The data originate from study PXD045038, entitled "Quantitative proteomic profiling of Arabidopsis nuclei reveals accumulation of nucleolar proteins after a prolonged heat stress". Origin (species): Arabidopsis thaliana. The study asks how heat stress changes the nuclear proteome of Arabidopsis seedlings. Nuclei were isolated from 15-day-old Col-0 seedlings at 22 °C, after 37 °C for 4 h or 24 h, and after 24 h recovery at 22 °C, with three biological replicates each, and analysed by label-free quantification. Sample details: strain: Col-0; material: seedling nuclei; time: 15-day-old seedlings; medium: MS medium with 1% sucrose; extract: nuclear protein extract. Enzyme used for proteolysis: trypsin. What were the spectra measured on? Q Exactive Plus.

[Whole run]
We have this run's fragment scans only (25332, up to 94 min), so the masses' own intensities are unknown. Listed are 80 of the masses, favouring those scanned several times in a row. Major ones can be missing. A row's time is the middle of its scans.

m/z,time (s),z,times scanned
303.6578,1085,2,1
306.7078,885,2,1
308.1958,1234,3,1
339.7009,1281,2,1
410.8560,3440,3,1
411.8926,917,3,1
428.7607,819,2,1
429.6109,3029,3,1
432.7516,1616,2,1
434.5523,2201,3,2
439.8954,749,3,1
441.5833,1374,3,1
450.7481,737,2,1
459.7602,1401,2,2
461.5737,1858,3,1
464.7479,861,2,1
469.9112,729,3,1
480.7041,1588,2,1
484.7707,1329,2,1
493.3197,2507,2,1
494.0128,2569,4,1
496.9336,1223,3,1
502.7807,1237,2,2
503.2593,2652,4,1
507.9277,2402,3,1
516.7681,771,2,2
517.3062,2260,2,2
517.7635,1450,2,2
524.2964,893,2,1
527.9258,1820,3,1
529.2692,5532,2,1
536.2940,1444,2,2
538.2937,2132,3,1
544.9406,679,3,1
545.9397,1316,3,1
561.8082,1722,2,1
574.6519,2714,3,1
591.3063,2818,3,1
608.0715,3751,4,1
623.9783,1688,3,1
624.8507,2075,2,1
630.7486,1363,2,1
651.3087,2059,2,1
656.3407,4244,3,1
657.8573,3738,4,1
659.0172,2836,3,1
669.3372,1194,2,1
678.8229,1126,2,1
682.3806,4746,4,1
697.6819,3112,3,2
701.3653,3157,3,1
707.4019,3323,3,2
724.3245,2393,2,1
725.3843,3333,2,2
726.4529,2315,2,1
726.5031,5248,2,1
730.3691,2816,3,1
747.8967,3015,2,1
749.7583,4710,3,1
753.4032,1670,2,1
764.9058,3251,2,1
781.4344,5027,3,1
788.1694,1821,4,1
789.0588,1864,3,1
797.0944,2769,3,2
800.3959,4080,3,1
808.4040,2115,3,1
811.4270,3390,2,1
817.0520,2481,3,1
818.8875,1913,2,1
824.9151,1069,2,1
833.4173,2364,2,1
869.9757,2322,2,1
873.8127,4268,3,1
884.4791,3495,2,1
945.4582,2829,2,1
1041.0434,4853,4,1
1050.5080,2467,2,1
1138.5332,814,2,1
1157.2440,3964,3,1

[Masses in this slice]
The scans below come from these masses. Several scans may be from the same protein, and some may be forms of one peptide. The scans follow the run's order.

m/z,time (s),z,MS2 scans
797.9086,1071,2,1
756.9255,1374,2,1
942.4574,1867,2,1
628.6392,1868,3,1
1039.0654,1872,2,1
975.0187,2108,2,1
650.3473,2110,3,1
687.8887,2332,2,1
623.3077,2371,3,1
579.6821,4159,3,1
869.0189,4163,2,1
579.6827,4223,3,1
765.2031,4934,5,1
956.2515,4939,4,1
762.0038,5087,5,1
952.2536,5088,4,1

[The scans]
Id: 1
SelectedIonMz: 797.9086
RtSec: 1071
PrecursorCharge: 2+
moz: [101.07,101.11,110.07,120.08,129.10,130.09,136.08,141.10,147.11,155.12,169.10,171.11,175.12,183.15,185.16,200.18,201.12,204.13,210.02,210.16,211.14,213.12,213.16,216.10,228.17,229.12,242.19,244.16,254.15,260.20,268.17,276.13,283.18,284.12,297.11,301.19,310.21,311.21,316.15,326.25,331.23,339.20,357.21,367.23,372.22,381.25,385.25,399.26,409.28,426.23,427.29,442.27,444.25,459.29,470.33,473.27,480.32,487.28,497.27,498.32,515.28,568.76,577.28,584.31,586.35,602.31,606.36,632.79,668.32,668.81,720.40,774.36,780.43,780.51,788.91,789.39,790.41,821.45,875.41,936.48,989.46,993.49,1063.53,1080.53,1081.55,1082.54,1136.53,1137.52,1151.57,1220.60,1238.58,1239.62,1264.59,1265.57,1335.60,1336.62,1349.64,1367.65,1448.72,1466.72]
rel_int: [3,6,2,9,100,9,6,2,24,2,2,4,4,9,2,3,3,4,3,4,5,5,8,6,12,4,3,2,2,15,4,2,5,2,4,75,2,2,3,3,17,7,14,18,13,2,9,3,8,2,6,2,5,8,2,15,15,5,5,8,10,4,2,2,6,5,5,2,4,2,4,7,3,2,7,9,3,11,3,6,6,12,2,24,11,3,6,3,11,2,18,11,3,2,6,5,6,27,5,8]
Peak identities: 147.11 (y1), 260.20 (y2), 331.23 (y3), 459.29 (y4), 606.36 (y5), 720.40 (y6), 821.45 (y7), 936.48 (y8), 993.49 (y9), 1080.53 (y10), 1151.57 (y11), 1238.58 (y12), 1367.65 (y13), 1466.72 (y14), 228.17 (b2), 357.21 (b3), 444.25 (b4), 515.28 (b5), 602.31 (b6), 774.36 (b8), 875.41 (b9), 989.46 (b10), 1136.53 (b11), 568.76 (b11^2), 1264.59 (b12), 632.79 (b12^2), 1335.60 (b13), 668.32 (b13^2), 1448.72 (b14), 129.10 (y1-H2O), 130.09 (y1-NH3), 242.19 (y2-H2O), 442.27 (y4-NH3), 1220.60 (y12-H2O), 1349.64 (y13-H2O), 210.16 (b2-H2O), 211.14 (b2-NH3), 339.20 (b3-H2O), 426.23 (b4-H2O), 497.27 (b5-H2O), 584.31 (b6-H2O), 101.11 (a1), 200.18 (a2), 487.28 (a5), 788.91 (parent-H2O^2), 789.39 (parent-NH3^2), 201.12 (internal-VE-CO), 216.10 (internal-TN), 229.12 (internal-VE), 276.13 (internal-FQ), 316.15 (internal-VES), 101.07 (immonium Q), 120.08 (immonium F)
Top candidate: KVESASGDTNFQALK (secure, 99%)

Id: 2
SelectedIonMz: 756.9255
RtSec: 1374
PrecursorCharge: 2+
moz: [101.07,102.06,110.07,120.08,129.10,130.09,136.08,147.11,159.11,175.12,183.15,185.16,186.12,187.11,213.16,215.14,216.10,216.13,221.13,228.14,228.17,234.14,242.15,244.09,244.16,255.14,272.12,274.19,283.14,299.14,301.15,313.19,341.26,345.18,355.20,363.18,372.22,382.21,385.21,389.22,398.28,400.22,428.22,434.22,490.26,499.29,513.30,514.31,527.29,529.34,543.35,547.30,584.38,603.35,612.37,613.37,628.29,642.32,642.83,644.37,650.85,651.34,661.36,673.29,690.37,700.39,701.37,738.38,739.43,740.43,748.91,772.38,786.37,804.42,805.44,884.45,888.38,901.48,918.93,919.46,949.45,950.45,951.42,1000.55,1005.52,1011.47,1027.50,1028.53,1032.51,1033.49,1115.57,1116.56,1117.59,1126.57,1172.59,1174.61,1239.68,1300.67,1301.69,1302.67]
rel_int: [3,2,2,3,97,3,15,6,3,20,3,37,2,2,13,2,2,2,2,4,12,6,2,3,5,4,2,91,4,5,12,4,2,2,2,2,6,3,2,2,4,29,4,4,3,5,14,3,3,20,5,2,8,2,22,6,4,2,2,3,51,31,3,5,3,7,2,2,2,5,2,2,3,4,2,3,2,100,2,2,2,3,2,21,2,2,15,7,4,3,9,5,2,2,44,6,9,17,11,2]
Peak identities: 175.12 (y1), 274.19 (y2), 389.22 (y3), 490.26 (y4), 603.35 (y5), 690.37 (y6), 804.42 (y7), 901.48 (y8), 1000.55 (y9), 1115.57 (y10), 1172.59 (y11), 650.85 (y12^2), 700.39 (y13^2), 213.16 (b2), 341.26 (b3), 398.28 (b4), 513.30 (b5), 612.37 (b6), 1239.68 (b12), 884.45 (y8-NH3), 661.36 (b13-NH3^2), 185.16 (a2), 584.38 (a6), 186.12 (internal-KG), 215.14 (internal-LT), 228.17 (internal-VK), 272.12 (internal-GDV), 299.14 (internal-PNS)
Top candidate: IVKGDVPNSLTDVR (secure, 99%)

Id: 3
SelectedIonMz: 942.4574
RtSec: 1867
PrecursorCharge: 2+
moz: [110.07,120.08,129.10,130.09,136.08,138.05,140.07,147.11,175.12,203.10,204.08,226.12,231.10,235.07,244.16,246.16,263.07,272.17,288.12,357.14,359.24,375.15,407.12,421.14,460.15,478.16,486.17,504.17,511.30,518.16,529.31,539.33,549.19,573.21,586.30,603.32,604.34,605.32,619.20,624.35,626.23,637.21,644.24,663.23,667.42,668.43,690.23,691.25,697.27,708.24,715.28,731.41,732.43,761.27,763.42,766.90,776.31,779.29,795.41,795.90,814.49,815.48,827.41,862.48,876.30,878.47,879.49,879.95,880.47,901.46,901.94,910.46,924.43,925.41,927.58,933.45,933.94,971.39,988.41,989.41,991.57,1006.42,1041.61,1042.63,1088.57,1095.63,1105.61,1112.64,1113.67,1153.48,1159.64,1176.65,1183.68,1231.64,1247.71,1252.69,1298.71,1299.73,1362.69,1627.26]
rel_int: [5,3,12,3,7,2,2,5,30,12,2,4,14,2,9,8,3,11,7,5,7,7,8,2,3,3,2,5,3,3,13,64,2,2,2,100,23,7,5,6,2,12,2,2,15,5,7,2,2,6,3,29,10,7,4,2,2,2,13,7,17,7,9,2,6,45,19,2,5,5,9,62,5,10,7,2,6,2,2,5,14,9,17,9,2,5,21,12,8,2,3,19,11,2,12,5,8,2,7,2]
Peak identities: 175.12 (y1), 246.16 (y2), 359.24 (y3), 603.32 (y5), 731.41 (y6), 991.57 (y8), 1105.61 (y9), 1176.65 (y10), 1247.71 (y11), 624.35 (y11^2), 827.41 (y15^2), 231.10 (b2), 288.12 (b3), 375.15 (b4), 637.21 (b6), 708.24 (b7), 779.29 (b8), 1006.42 (b10), 1153.48 (b11), 539.33 (y5-CH4SO), 586.30 (y5-NH3), 814.49 (y7-CH4SO), 927.58 (y8-CH4SO), 1088.57 (y9-NH3), 1159.64 (y10-NH3), 1298.71 (y12-CH4SO), 795.41 (y15-CH4SO^2), 357.14 (b4-H2O), 504.17 (b5-H2O), 619.20 (b6-H2O), 690.23 (b7-H2O), 715.28 (b8-CH4SO), 761.27 (b8-H2O), 876.30 (b9-NH3), 988.41 (b10-H2O), 203.10 (a2), 933.45 (parent-H2O^2), 933.94 (parent-NH3^2), 263.07 (internal-M(ox)D), 407.12 (internal-GSM(ox)D), 421.14 (internal-EGSM(ox)), 120.08 (immonium F)
Top candidate: TEGSM(ox)DAANLFKPM(ox)LAR (secure, 99%)

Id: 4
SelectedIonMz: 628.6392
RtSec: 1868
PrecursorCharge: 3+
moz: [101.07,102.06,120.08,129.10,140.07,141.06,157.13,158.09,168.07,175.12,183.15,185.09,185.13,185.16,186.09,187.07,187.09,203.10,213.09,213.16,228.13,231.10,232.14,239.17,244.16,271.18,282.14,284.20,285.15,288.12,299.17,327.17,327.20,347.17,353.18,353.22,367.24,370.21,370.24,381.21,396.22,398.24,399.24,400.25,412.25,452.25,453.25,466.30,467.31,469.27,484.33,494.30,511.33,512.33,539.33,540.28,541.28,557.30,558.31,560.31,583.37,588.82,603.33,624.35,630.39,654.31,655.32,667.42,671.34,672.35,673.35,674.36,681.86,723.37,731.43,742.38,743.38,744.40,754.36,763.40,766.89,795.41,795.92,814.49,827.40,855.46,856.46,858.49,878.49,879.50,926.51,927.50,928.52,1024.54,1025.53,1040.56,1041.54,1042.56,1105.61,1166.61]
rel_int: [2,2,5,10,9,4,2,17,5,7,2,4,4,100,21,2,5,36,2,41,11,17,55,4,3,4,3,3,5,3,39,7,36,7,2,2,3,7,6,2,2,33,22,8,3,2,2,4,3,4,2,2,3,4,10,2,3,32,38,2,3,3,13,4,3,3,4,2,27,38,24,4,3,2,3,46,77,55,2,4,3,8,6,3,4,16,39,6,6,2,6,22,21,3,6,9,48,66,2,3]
Same neutral mass as scan 3, at another charge and at about the same time. Shared peaks include scan 3's b2, b3, y1, y5, y6, y9, y11^2 and y15^2.
Peak identities: 175.12 (y1), 603.33 (y5), 731.43 (y6), 878.49 (y7), 1105.61 (y9), 588.82 (y10^2), 624.35 (y11^2), 681.86 (y12^2), 827.40 (y15^2), 231.10 (b2), 288.12 (b3), 158.09 (y1-NH3), 539.33 (y5-CH4SO), 814.49 (y7-CH4SO), 673.35 (y12-NH3^2), 795.41 (y15-CH4SO^2), 213.09 (b2-H2O), 203.10 (a2), 102.06 (immonium E), 120.08 (immonium F)
Top candidate: TEGSM(ox)DAANLFKPM(ox)LAR (probable, 90%)

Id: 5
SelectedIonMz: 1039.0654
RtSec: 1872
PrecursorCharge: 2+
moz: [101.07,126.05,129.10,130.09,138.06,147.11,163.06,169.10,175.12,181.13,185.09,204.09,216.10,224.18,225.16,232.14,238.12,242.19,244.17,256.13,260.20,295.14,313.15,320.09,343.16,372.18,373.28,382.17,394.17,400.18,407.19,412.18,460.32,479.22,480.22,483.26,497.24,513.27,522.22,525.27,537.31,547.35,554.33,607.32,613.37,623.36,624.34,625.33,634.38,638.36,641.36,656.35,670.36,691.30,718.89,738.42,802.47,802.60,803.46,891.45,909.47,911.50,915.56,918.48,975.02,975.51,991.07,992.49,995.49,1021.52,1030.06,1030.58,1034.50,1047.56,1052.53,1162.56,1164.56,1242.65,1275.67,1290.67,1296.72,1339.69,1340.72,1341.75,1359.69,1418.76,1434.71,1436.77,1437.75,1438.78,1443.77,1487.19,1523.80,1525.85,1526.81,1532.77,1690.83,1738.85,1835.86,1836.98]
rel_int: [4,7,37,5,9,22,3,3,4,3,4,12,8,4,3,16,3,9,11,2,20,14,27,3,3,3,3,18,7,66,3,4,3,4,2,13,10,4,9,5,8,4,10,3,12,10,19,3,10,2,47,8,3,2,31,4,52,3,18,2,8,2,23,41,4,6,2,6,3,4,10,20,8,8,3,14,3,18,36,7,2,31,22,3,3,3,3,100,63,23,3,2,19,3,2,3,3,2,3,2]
Peak identities: 147.11 (y1), 260.20 (y2), 373.28 (y3), 460.32 (y4), 547.35 (y5), 634.38 (y6), 802.47 (y8), 915.56 (y9), 1030.58 (y10), 1242.65 (y12), 1339.69 (y13), 670.36 (y13^2), 1436.77 (y14), 718.89 (y14^2), 1523.80 (y15), 1738.85 (y17), 918.48 (y18^2), 975.02 (y19^2), 242.19 (b2), 554.33 (b5), 641.36 (b6), 738.42 (b7), 1047.56 (b10), 1162.56 (b11), 1275.67 (b12), 1443.77 (b14), 909.47 (b18^2), 129.10 (y1-H2O), 130.09 (y1-NH3), 1418.76 (y14-H2O), 224.18 (b2-H2O), 225.16 (b2-NH3), 537.31 (b5-NH3), 623.36 (b6-H2O), 624.34 (b6-NH3), 613.37 (a6), 1030.06 (parent-H2O^2), 169.10 (internal-PA), 185.09 (internal-PS), 216.10 (internal-SQ), 238.12 (internal-PAS-H2O), 256.13 (internal-PAS), 343.16 (internal-PASS), 400.18 (internal-PSQS), 407.19 (internal-PPPD), 522.22 (internal-PPPDD), 101.07 (immonium Q)
Top candidate: KLPSQSPPPDDIPASSSLIK (secure, 99%)

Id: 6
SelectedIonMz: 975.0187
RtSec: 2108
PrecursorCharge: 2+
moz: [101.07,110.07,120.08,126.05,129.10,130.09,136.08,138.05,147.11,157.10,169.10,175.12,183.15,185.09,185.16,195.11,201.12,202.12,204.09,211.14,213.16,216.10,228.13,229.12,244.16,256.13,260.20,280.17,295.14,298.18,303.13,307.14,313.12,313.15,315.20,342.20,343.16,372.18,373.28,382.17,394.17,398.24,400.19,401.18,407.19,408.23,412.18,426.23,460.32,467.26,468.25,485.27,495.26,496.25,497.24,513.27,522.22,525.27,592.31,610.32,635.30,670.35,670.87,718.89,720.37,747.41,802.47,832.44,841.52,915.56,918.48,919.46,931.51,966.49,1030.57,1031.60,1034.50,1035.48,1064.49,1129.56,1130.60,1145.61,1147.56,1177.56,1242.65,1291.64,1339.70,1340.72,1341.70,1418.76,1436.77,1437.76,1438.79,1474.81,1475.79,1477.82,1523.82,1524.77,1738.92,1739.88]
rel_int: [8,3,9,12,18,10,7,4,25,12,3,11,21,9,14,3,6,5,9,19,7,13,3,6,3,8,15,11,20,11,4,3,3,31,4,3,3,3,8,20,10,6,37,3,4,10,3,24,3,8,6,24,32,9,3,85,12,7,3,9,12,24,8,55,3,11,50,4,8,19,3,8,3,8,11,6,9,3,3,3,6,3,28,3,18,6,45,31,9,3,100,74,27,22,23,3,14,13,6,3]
Relative to scan 5, this peptide measures about 128.09 Da lighter. Recurring here: scan 5's y10, y12, y13, y13^2, y14, y14^2, y15 and y18^2. Shifted by that mass: that scan's b5 to 426.23 (b4 here), b6 to 513.27 (b5 here), b7 to 610.32 (b6 here), b10 to 919.46 (b9 here), b12 to 1147.56 (b11 here).
Peak identities: 147.11 (y1), 260.20 (y2), 373.28 (y3), 460.32 (y4), 802.47 (y8), 915.56 (y9), 1030.57 (y10), 1145.61 (y11), 1242.65 (y12), 1339.70 (y13), 670.35 (y13^2), 1436.77 (y14), 718.89 (y14^2), 1523.82 (y15), 1738.92 (y17), 918.48 (y18^2), 211.14 (b2), 298.18 (b3), 426.23 (b4), 513.27 (b5), 610.32 (b6), 919.46 (b9), 1034.50 (b10), 1147.56 (b11), 129.10 (y1-H2O), 130.09 (y1-NH3), 1418.76 (y14-H2O), 280.17 (b3-H2O), 408.23 (b4-H2O), 495.26 (b5-H2O), 592.31 (b6-H2O), 1129.56 (b11-H2O), 183.15 (a2), 398.24 (a4), 485.27 (a5), 966.49 (parent-NH3^2), 157.10 (internal-PS-CO), 185.09 (internal-PS), 195.11 (internal-PP), 201.12 (internal-SL), 216.10 (internal-SQ), 229.12 (internal-DI), 256.13 (internal-PAS), 295.14 (internal-PSQ-H2O), 303.13 (internal-SQS), 313.15 (internal-PSQ), 343.16 (internal-PASS), 400.19 (internal-PSQS), 407.19 (internal-PPPD), 497.24 (internal-PSQSP), 522.22 (internal-PPPDD), 635.30 (internal-PPPDDI), 101.07 (immonium Q)
Top candidate: LPSQSPPPDDIPASSSLIK (secure, 99%)

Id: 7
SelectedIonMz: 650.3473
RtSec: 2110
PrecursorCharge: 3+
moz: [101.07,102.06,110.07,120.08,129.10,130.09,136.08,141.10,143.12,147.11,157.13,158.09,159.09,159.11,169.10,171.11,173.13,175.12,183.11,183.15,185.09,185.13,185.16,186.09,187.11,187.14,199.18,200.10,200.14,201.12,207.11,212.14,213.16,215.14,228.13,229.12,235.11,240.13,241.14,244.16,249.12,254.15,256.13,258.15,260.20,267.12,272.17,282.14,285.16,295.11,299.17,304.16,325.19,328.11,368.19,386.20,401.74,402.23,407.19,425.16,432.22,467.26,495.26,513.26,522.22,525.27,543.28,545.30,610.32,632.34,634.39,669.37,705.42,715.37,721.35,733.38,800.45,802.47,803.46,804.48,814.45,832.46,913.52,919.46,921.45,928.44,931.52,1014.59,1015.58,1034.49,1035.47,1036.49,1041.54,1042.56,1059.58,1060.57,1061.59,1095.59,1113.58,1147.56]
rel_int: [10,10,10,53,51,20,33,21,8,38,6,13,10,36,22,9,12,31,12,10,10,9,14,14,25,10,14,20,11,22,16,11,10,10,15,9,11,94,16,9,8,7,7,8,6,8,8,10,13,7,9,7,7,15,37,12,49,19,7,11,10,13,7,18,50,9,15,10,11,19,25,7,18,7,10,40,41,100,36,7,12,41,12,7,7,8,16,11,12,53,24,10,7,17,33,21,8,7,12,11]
The same neutral mass as scan 6, at another charge and at about the same time. Recurring here: scan 6's b5, b6, b9, b10, b11, y1, y2 and y8.
Peak identities: 147.11 (y1), 260.20 (y2), 187.14 (y3^2), 634.39 (y6), 705.42 (y7), 802.47 (y8), 401.74 (y8^2), 513.26 (b5), 610.32 (b6), 919.46 (b9), 1034.49 (b10), 1147.56 (b11), 129.10 (y1-H2O), 130.09 (y1-NH3), 495.26 (b5-H2O), 183.15 (a2), 256.13 (internal-PAS), 282.14 (internal-SPP), 328.11 (internal-PDD), 407.19 (internal-PPPD), 543.28 (internal-PASSSL), 101.07 (immonium Q)
Top candidate: LPSQSPPPDDIPASSSLIK (probable, 95%); else LSPQSPPPDDIPASSSLIK (outside chance, 5%)
The peaks leave doubt about the order of one residue pair.

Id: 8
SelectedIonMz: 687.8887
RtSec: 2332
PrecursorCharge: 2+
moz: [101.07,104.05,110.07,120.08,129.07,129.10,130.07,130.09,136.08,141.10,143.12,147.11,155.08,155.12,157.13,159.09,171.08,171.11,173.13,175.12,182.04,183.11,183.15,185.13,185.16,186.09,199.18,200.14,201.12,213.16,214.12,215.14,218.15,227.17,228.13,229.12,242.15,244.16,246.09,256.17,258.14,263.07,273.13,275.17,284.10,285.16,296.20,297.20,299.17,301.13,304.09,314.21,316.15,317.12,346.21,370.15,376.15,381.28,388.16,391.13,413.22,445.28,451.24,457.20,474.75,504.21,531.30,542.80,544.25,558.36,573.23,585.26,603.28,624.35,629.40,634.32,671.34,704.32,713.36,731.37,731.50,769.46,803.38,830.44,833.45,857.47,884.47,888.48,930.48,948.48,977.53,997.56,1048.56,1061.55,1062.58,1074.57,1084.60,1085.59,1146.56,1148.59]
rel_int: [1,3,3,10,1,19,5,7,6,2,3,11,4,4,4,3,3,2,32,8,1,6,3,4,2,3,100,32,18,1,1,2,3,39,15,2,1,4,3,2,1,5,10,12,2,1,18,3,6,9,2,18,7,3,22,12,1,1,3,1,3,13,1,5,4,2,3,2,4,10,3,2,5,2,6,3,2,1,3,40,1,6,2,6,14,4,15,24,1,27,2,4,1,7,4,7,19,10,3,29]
Peak identities: 147.11 (y1), 218.15 (y2), 275.17 (y3), 346.21 (y4), 445.28 (y5), 558.36 (y6), 629.40 (y7), 833.45 (y9), 948.48 (y10), 474.75 (y10^2), 1061.55 (y11), 1148.59 (y12), 227.17 (b2), 314.21 (b3), 930.48 (b9), 129.10 (y1-H2O), 130.09 (y1-NH3), 200.14 (y2-H2O), 201.12 (y2-NH3), 258.14 (y3-NH3), 884.47 (y10-CH4SO), 997.56 (y11-CH4SO), 1084.60 (y12-CH4SO), 296.20 (b3-H2O), 671.34 (b6-H2O), 199.18 (a2), 101.07 (internal-GA-CO), 129.07 (internal-GA), 143.12 (internal-VA-CO), 157.13 (internal-AL-CO), 171.11 (internal-VA), 185.13 (internal-AL), 185.16 (internal-LV-CO), 213.16 (internal-LV), 228.13 (internal-VAG), 229.12 (internal-LD), 242.15 (internal-GAL), 263.07 (internal-DM(ox)), 299.17 (internal-VAGA), 316.15 (internal-SLD), 376.15 (internal-LDM(ox)), 104.05 (immonium M)
Top candidate: LISLDM(ox)GALVAGAK (secure, 99%)

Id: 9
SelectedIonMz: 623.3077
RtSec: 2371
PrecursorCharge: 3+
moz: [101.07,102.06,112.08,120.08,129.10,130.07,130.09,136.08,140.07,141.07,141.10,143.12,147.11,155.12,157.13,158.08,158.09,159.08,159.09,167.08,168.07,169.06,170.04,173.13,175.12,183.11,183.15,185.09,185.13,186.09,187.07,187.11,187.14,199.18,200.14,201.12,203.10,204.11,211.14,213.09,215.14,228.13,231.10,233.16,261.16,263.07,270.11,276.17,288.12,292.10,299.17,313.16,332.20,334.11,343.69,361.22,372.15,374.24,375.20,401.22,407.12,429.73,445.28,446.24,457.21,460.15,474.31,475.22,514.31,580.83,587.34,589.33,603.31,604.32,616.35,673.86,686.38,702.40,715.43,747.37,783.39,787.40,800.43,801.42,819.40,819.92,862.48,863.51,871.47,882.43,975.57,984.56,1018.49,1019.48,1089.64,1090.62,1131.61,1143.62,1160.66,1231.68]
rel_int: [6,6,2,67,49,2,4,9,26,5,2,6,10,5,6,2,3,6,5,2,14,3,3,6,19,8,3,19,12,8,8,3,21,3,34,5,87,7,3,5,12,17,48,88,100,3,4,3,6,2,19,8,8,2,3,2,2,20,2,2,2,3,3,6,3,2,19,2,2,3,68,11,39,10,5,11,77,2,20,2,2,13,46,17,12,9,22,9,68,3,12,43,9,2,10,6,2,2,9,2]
Compared with scan 4, this peptide measures about 15.99 Da lighter. The peaks in common include scan 4's b2, b3 and y1. Shifted by that mass, divided by the ion's charge: scan 4's y5 to 587.34, y6 to 715.43, y7 to 862.48, y10^2 to 580.83, y11^2 to 616.35.
Peak identities: 175.12 (y1), 587.34 (y5), 715.43 (y6), 862.48 (y7), 975.57 (y8), 1089.64 (y9), 1160.66 (y10), 580.83 (y10^2), 1231.68 (y11), 616.35 (y11^2), 673.86 (y12^2), 747.37 (y13^2), 819.40 (y15^2), 231.10 (b2), 288.12 (b3), 158.09 (y1-NH3), 1143.62 (y10-NH3), 787.40 (y15-CH4SO^2), 213.09 (b2-H2O), 270.11 (b3-H2O), 203.10 (a2), 292.10 (internal-GSM(ox)), 299.17 (internal-ANL), 334.11 (internal-M(ox)DA), 372.15 (internal-DAAN), 375.20 (internal-NLF), 407.12 (internal-GSM(ox)D), 446.24 (internal-ANLF), 102.06 (immonium E), 120.08 (immonium F), 204.11 (a2 iso1)
Top candidate: TEGSM(ox)DAANLFKPMLAR (secure, 99%)

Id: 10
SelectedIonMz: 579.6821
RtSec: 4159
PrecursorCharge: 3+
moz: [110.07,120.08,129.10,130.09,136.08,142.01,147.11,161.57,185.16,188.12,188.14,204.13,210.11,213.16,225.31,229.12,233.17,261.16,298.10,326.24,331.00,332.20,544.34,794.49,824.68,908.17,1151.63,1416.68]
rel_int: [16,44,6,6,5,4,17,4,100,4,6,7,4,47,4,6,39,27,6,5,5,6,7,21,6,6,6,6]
Peak identities: 147.11 (y1), 204.13 (y2), 332.20 (y4), 544.34 (y6), 794.49 (y8), 1151.63 (y11), 213.16 (b2), 326.24 (b3), 129.10 (y1-H2O), 130.09 (y1-NH3), 185.16 (a2), 229.12 (internal-ID), 233.17 (internal-LF-CO), 261.16 (internal-LF), 110.07 (immonium H), 120.08 (immonium F)
Top candidate: VILFIDEIHLVLGAGK (secure, 99%)

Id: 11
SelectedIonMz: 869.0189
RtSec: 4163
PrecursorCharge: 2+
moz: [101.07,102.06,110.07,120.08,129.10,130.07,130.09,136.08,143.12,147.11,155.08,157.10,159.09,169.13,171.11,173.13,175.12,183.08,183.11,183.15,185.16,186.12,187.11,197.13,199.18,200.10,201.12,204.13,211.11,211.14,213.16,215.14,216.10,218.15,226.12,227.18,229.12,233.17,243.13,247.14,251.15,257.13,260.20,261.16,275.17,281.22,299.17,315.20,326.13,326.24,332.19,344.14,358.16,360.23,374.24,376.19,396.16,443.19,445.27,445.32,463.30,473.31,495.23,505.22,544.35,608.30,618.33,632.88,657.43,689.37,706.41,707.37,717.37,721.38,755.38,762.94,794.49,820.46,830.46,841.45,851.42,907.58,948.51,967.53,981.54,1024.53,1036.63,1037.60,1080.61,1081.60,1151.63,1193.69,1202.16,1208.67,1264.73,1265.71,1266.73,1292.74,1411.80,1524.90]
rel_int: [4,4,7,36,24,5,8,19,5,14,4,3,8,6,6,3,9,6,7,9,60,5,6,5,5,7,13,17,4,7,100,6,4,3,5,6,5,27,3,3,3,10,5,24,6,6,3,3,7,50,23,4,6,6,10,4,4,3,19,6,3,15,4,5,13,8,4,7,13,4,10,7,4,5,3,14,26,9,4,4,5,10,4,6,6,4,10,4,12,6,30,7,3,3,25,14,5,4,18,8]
Same neutral mass as scan 10, at another charge and at about the same time. The peaks in common include scan 10's b2, b3, y1, y2, y4, y6, y8 and y11.
Peak identities: 147.11 (y1), 204.13 (y2), 275.17 (y3), 332.19 (y4), 445.27 (y5), 544.35 (y6), 657.43 (y7), 794.49 (y8), 907.58 (y9), 1036.63 (y10), 1151.63 (y11), 1264.73 (y12), 632.88 (y12^2), 1411.80 (y13), 706.41 (y13^2), 1524.90 (y14), 762.94 (y14^2), 213.16 (b2), 326.24 (b3), 473.31 (b4), 830.46 (b7), 1080.61 (b9), 1193.69 (b10), 1292.74 (b11), 129.10 (y1-H2O), 130.09 (y1-NH3), 186.12 (y2-H2O), 187.11 (y2-NH3), 185.16 (a2), 143.12 (internal-LG-CO), 171.11 (internal-LG), 199.18 (internal-IL-CO), 201.12 (internal-ID-CO), 215.14 (internal-EI-CO), 227.18 (internal-IL), 229.12 (internal-ID), 233.17 (internal-LF-CO), 243.13 (internal-EI), 251.15 (internal-IH), 261.16 (internal-LF), 358.16 (internal-IDE), 374.24 (internal-ILF), 376.19 (internal-FID), 463.30 (internal-IHLV), 102.06 (immonium E), 110.07 (immonium H), 120.08 (immonium F)
Top candidate: VILFIDEIHLVLGAGK (secure, 99%)

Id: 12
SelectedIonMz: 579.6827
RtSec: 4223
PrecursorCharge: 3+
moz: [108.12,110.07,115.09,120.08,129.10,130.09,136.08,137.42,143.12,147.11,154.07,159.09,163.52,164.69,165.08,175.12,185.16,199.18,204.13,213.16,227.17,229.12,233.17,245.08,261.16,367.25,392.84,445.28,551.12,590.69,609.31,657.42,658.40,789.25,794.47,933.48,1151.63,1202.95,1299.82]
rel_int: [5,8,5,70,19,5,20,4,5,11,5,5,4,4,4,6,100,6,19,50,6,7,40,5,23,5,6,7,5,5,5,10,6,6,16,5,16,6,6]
The same precursor as scan 10. Recurring here: that scan's b2, y1, y2 and y11.
Peak identities: 147.11 (y1), 204.13 (y2), 445.28 (y5), 657.42 (y7), 1151.63 (y11), 213.16 (b2), 129.10 (y1-H2O), 130.09 (y1-NH3), 185.16 (a2), 199.18 (internal-IL-CO), 227.17 (internal-IL), 229.12 (internal-ID), 233.17 (internal-LF-CO), 245.08 (internal-DE), 261.16 (internal-LF), 110.07 (immonium H), 120.08 (immonium F)
Top candidate: VILFIDEIHLVLGAGK (probable, 90%)

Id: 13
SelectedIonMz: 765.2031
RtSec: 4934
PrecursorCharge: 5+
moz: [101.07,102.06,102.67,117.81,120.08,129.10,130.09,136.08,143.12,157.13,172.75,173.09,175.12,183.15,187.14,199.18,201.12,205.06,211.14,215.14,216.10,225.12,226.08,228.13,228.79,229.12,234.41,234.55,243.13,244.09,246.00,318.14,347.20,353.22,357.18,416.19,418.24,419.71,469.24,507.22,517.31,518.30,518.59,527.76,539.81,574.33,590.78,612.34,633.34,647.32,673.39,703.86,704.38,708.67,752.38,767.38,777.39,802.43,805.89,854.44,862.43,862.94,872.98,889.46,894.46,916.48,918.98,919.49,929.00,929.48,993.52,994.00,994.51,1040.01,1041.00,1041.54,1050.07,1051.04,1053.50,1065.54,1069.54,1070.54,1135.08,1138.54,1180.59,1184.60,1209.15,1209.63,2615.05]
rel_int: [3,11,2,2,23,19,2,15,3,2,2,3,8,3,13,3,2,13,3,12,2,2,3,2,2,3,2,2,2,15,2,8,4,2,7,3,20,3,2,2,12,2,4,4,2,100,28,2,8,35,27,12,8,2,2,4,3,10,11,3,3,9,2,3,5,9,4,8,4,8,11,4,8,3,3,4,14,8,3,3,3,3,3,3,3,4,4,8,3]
Peak identities: 175.12 (y1), 347.20 (y3), 418.24 (y4), 517.31 (y5), 574.33 (y6), 673.39 (y7), 802.43 (y8), 916.48 (y9), 929.00 (y17^2), 993.52 (y18^2), 1050.07 (y19^2), 1135.08 (y21^2), 416.19 (b4), 767.38 (b7), 419.71 (b8^2), 469.24 (b9^2), 1180.59 (b11), 590.78 (b11^2), 647.32 (b12^2), 703.86 (b13^2), 777.39 (b14^2), 518.59 (b14^3), 805.89 (b15^2), 862.43 (b16^2), 918.98 (b17^2), 1041.00 (b19^2), 1041.54 (y19-NH3^2), 919.49 (b9-H2O), 173.09 (internal-AT), 205.06 (internal-M(ox)G), 215.14 (internal-LE-CO), 216.10 (internal-SQ), 225.12 (internal-LE-H2O), 228.13 (internal-LN), 229.12 (internal-DL), 243.13 (internal-LE), 244.09 (internal-DQ), 318.14 (internal-IM(ox)G), 101.07 (immonium Q), 102.06 (immonium E)
Top candidate: SRGDTHLAVDQLIM(ox)GLLEDSQIRDLLNEVGVATAR (secure, 99%)

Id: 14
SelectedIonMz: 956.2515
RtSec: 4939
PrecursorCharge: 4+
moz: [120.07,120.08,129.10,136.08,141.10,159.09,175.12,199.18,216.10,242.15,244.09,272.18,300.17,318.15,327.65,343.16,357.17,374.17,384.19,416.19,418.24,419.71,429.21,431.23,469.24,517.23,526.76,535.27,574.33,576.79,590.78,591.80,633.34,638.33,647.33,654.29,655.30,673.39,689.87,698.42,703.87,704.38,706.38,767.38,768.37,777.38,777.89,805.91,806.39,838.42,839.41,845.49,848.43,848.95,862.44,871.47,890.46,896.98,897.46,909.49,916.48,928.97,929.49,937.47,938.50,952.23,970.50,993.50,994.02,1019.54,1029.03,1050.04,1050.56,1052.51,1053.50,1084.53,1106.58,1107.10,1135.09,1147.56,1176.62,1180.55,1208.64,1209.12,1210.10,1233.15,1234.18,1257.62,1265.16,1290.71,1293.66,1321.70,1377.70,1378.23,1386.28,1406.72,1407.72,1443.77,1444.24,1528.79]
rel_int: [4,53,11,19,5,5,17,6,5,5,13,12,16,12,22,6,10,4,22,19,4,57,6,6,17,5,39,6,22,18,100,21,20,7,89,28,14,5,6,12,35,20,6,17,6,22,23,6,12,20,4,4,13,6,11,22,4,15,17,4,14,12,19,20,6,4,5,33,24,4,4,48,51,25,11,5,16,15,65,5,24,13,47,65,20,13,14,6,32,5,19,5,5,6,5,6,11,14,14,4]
The same neutral mass as scan 13, in a different charge state and at about the same time. Shared peaks include scan 13's b16^2, y1, y4, y6, y7, y9, y18^2 and y21^2.
Peak identities: 175.12 (y1), 418.24 (y4), 574.33 (y6), 673.39 (y7), 916.48 (y9), 871.47 (y16^2), 928.97 (y17^2), 993.50 (y18^2), 1050.04 (y19^2), 1106.58 (y20^2), 1135.09 (y21^2), 1208.64 (y22^2), 1265.16 (y23^2), 1321.70 (y24^2), 416.19 (b4), 517.23 (b5), 654.29 (b6), 327.65 (b6^2), 767.38 (b7), 384.19 (b7^2), 838.42 (b8), 419.71 (b8^2), 937.47 (b9), 469.24 (b9^2), 1052.51 (b10), 526.76 (b10^2), 1180.55 (b11), 590.78 (b11^2), 1293.66 (b12), 647.33 (b12^2), 1406.72 (b13), 703.87 (b13^2), 777.38 (b14^2), 805.91 (b15^2), 862.44 (b16^2), 1084.53 (b20^2), 1176.62 (y22-CH4SO^2), 1233.15 (y23-CH4SO^2), 638.33 (b12-H2O^2), 768.37 (b14-H2O^2), 216.10 (internal-SQ), 242.15 (internal-QL), 244.09 (internal-DQ), 343.16 (internal-VDQ), 357.17 (internal-DQL)
Top candidate: SRGDTHLAVDQLIM(ox)GLLEDSQIRDLLNEVGVATAR (secure, 99%)

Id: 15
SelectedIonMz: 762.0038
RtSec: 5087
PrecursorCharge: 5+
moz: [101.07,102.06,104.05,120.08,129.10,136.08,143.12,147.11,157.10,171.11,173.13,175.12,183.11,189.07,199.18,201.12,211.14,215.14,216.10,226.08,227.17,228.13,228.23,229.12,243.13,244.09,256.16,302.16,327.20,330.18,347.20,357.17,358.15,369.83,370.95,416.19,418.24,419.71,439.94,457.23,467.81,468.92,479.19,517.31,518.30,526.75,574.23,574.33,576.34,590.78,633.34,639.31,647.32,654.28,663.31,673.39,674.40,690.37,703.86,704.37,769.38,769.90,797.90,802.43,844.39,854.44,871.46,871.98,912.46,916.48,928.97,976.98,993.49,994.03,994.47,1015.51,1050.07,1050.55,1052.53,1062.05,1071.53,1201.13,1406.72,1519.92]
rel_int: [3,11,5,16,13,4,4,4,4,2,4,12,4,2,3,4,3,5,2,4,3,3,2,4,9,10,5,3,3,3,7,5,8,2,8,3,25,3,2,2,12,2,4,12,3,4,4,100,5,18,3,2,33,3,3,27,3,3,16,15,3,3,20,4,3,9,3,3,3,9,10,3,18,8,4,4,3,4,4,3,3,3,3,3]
Compared with scan 14, this peptide measures about 15.99 Da lighter. The peaks in common include scan 14's y1, y4, y6, y7, y9, y16^2, y17^2 and y18^2. Moved by the same mass, divided by the ion's charge: that scan's b14^2 to 769.38, b15^2 to 797.90, b16^2 to 854.44.
Peak identities: 175.12 (y1), 347.20 (y3), 418.24 (y4), 517.31 (y5), 574.33 (y6), 673.39 (y7), 802.43 (y8), 916.48 (y9), 871.46 (y16^2), 928.97 (y17^2), 993.49 (y18^2), 1050.07 (y19^2), 416.19 (b4), 654.28 (b6), 419.71 (b8^2), 1052.53 (b10), 526.75 (b10^2), 590.78 (b11^2), 647.32 (b12^2), 1406.72 (b13), 703.86 (b13^2), 769.38 (b14^2), 797.90 (b15^2), 854.44 (b16^2), 330.18 (y3-NH3), 129.10 (internal-VG-CO), 143.12 (internal-AV-CO), 157.10 (internal-VG), 171.11 (internal-AV), 189.07 (internal-MG), 199.18 (internal-LI-CO), 215.14 (internal-LE-CO), 216.10 (internal-SQ), 227.17 (internal-LI), 228.13 (internal-LN), 229.12 (internal-DL), 243.13 (internal-LE), 244.09 (internal-DQ), 256.16 (internal-VGV), 357.17 (internal-DQL), 101.07 (immonium Q), 102.06 (immonium E), 104.05 (immonium M)
Top candidate: SRGDTHLAVDQLIMGLLEDSQIRDLLNEVGVATAR (secure, 99%)

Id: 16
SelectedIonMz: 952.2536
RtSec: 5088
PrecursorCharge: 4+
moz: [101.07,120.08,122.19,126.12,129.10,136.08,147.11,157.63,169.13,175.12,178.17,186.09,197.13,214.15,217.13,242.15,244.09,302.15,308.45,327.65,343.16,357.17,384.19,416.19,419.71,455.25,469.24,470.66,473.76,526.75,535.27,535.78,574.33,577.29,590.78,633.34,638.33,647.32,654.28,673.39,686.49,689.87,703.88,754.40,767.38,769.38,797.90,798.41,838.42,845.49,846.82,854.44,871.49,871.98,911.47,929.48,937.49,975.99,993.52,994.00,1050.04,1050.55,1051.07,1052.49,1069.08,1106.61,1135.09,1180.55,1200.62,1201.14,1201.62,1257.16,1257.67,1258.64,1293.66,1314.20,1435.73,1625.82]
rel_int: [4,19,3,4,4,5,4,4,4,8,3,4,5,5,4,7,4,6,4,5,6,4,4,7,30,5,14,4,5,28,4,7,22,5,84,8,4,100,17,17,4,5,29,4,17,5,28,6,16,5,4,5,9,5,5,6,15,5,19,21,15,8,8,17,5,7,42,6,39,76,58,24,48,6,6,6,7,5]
The same neutral mass as scan 15, in a different charge state and at about the same time. The peaks in common include scan 15's b11^2, b12^2, b14^2, b15^2, b16^2, y1, y6 and y7.
Peak identities: 175.12 (y1), 574.33 (y6), 673.39 (y7), 1257.67 (y12), 871.49 (y16^2), 993.52 (y18^2), 1050.04 (y19^2), 1106.61 (y20^2), 1135.09 (y21^2), 1200.62 (y22^2), 1257.16 (y23^2), 416.19 (b4), 654.28 (b6), 327.65 (b6^2), 767.38 (b7), 384.19 (b7^2), 838.42 (b8), 419.71 (b8^2), 937.49 (b9), 469.24 (b9^2), 1052.49 (b10), 526.75 (b10^2), 1180.55 (b11), 590.78 (b11^2), 1293.66 (b12), 647.32 (b12^2), 703.88 (b13^2), 769.38 (b14^2), 797.90 (b15^2), 854.44 (b16^2), 798.41 (b22^3), 638.33 (b12-H2O^2), 244.09 (internal-DQ), 302.15 (internal-IMG), 343.16 (internal-VDQ), 101.07 (immonium Q)
Top candidate: SRGDTHLAVDQLIMGLLEDSQIRDLLNEVGVATAR (secure, 99%)

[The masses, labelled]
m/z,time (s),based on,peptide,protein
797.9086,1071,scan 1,KVESASGDTNFQALK,CLPB1
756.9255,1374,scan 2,IVKGDVPNSLTDVR,CLPB1
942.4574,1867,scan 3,TEGSM(ox)DAANLFKPM(ox)LAR,CLPB1
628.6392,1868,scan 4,TEGSM(ox)DAANLFKPM(ox)LAR,CLPB1
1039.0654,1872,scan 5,KLPSQSPPPDDIPASSSLIK,CLPB1
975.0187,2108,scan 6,LPSQSPPPDDIPASSSLIK,CLPB1
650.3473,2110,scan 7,LPSQSPPPDDIPASSSLIK,CLPB1
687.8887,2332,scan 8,LISLDM(ox)GALVAGAK,CLPB1
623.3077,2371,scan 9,TEGSM(ox)DAANLFKPMLAR,CLPB1
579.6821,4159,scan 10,VILFIDEIHLVLGAGK,CLPB1
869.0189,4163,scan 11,VILFIDEIHLVLGAGK,CLPB1
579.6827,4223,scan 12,VILFIDEIHLVLGAGK,CLPB1
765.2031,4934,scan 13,SRGDTHLAVDQLIM(ox)GLLEDSQIRDLLNEVGVATAR,CLPB1
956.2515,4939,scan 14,SRGDTHLAVDQLIM(ox)GLLEDSQIRDLLNEVGVATAR,CLPB1
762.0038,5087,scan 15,SRGDTHLAVDQLIMGLLEDSQIRDLLNEVGVATAR,CLPB1
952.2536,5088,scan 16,SRGDTHLAVDQLIMGLLEDSQIRDLLNEVGVATAR,CLPB1

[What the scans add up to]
- Scans 1, 2, 3, 4, 5, 6, 7, 8, 9, 10, 11, 12, 13, 14, 15 and 16: 8 peptides of Chaperone protein ClpB1 (CLPB1, P42730). These scans cover residues 72-91, 102-136, 151-165, 224-251 and 274-306 of its 911 residues.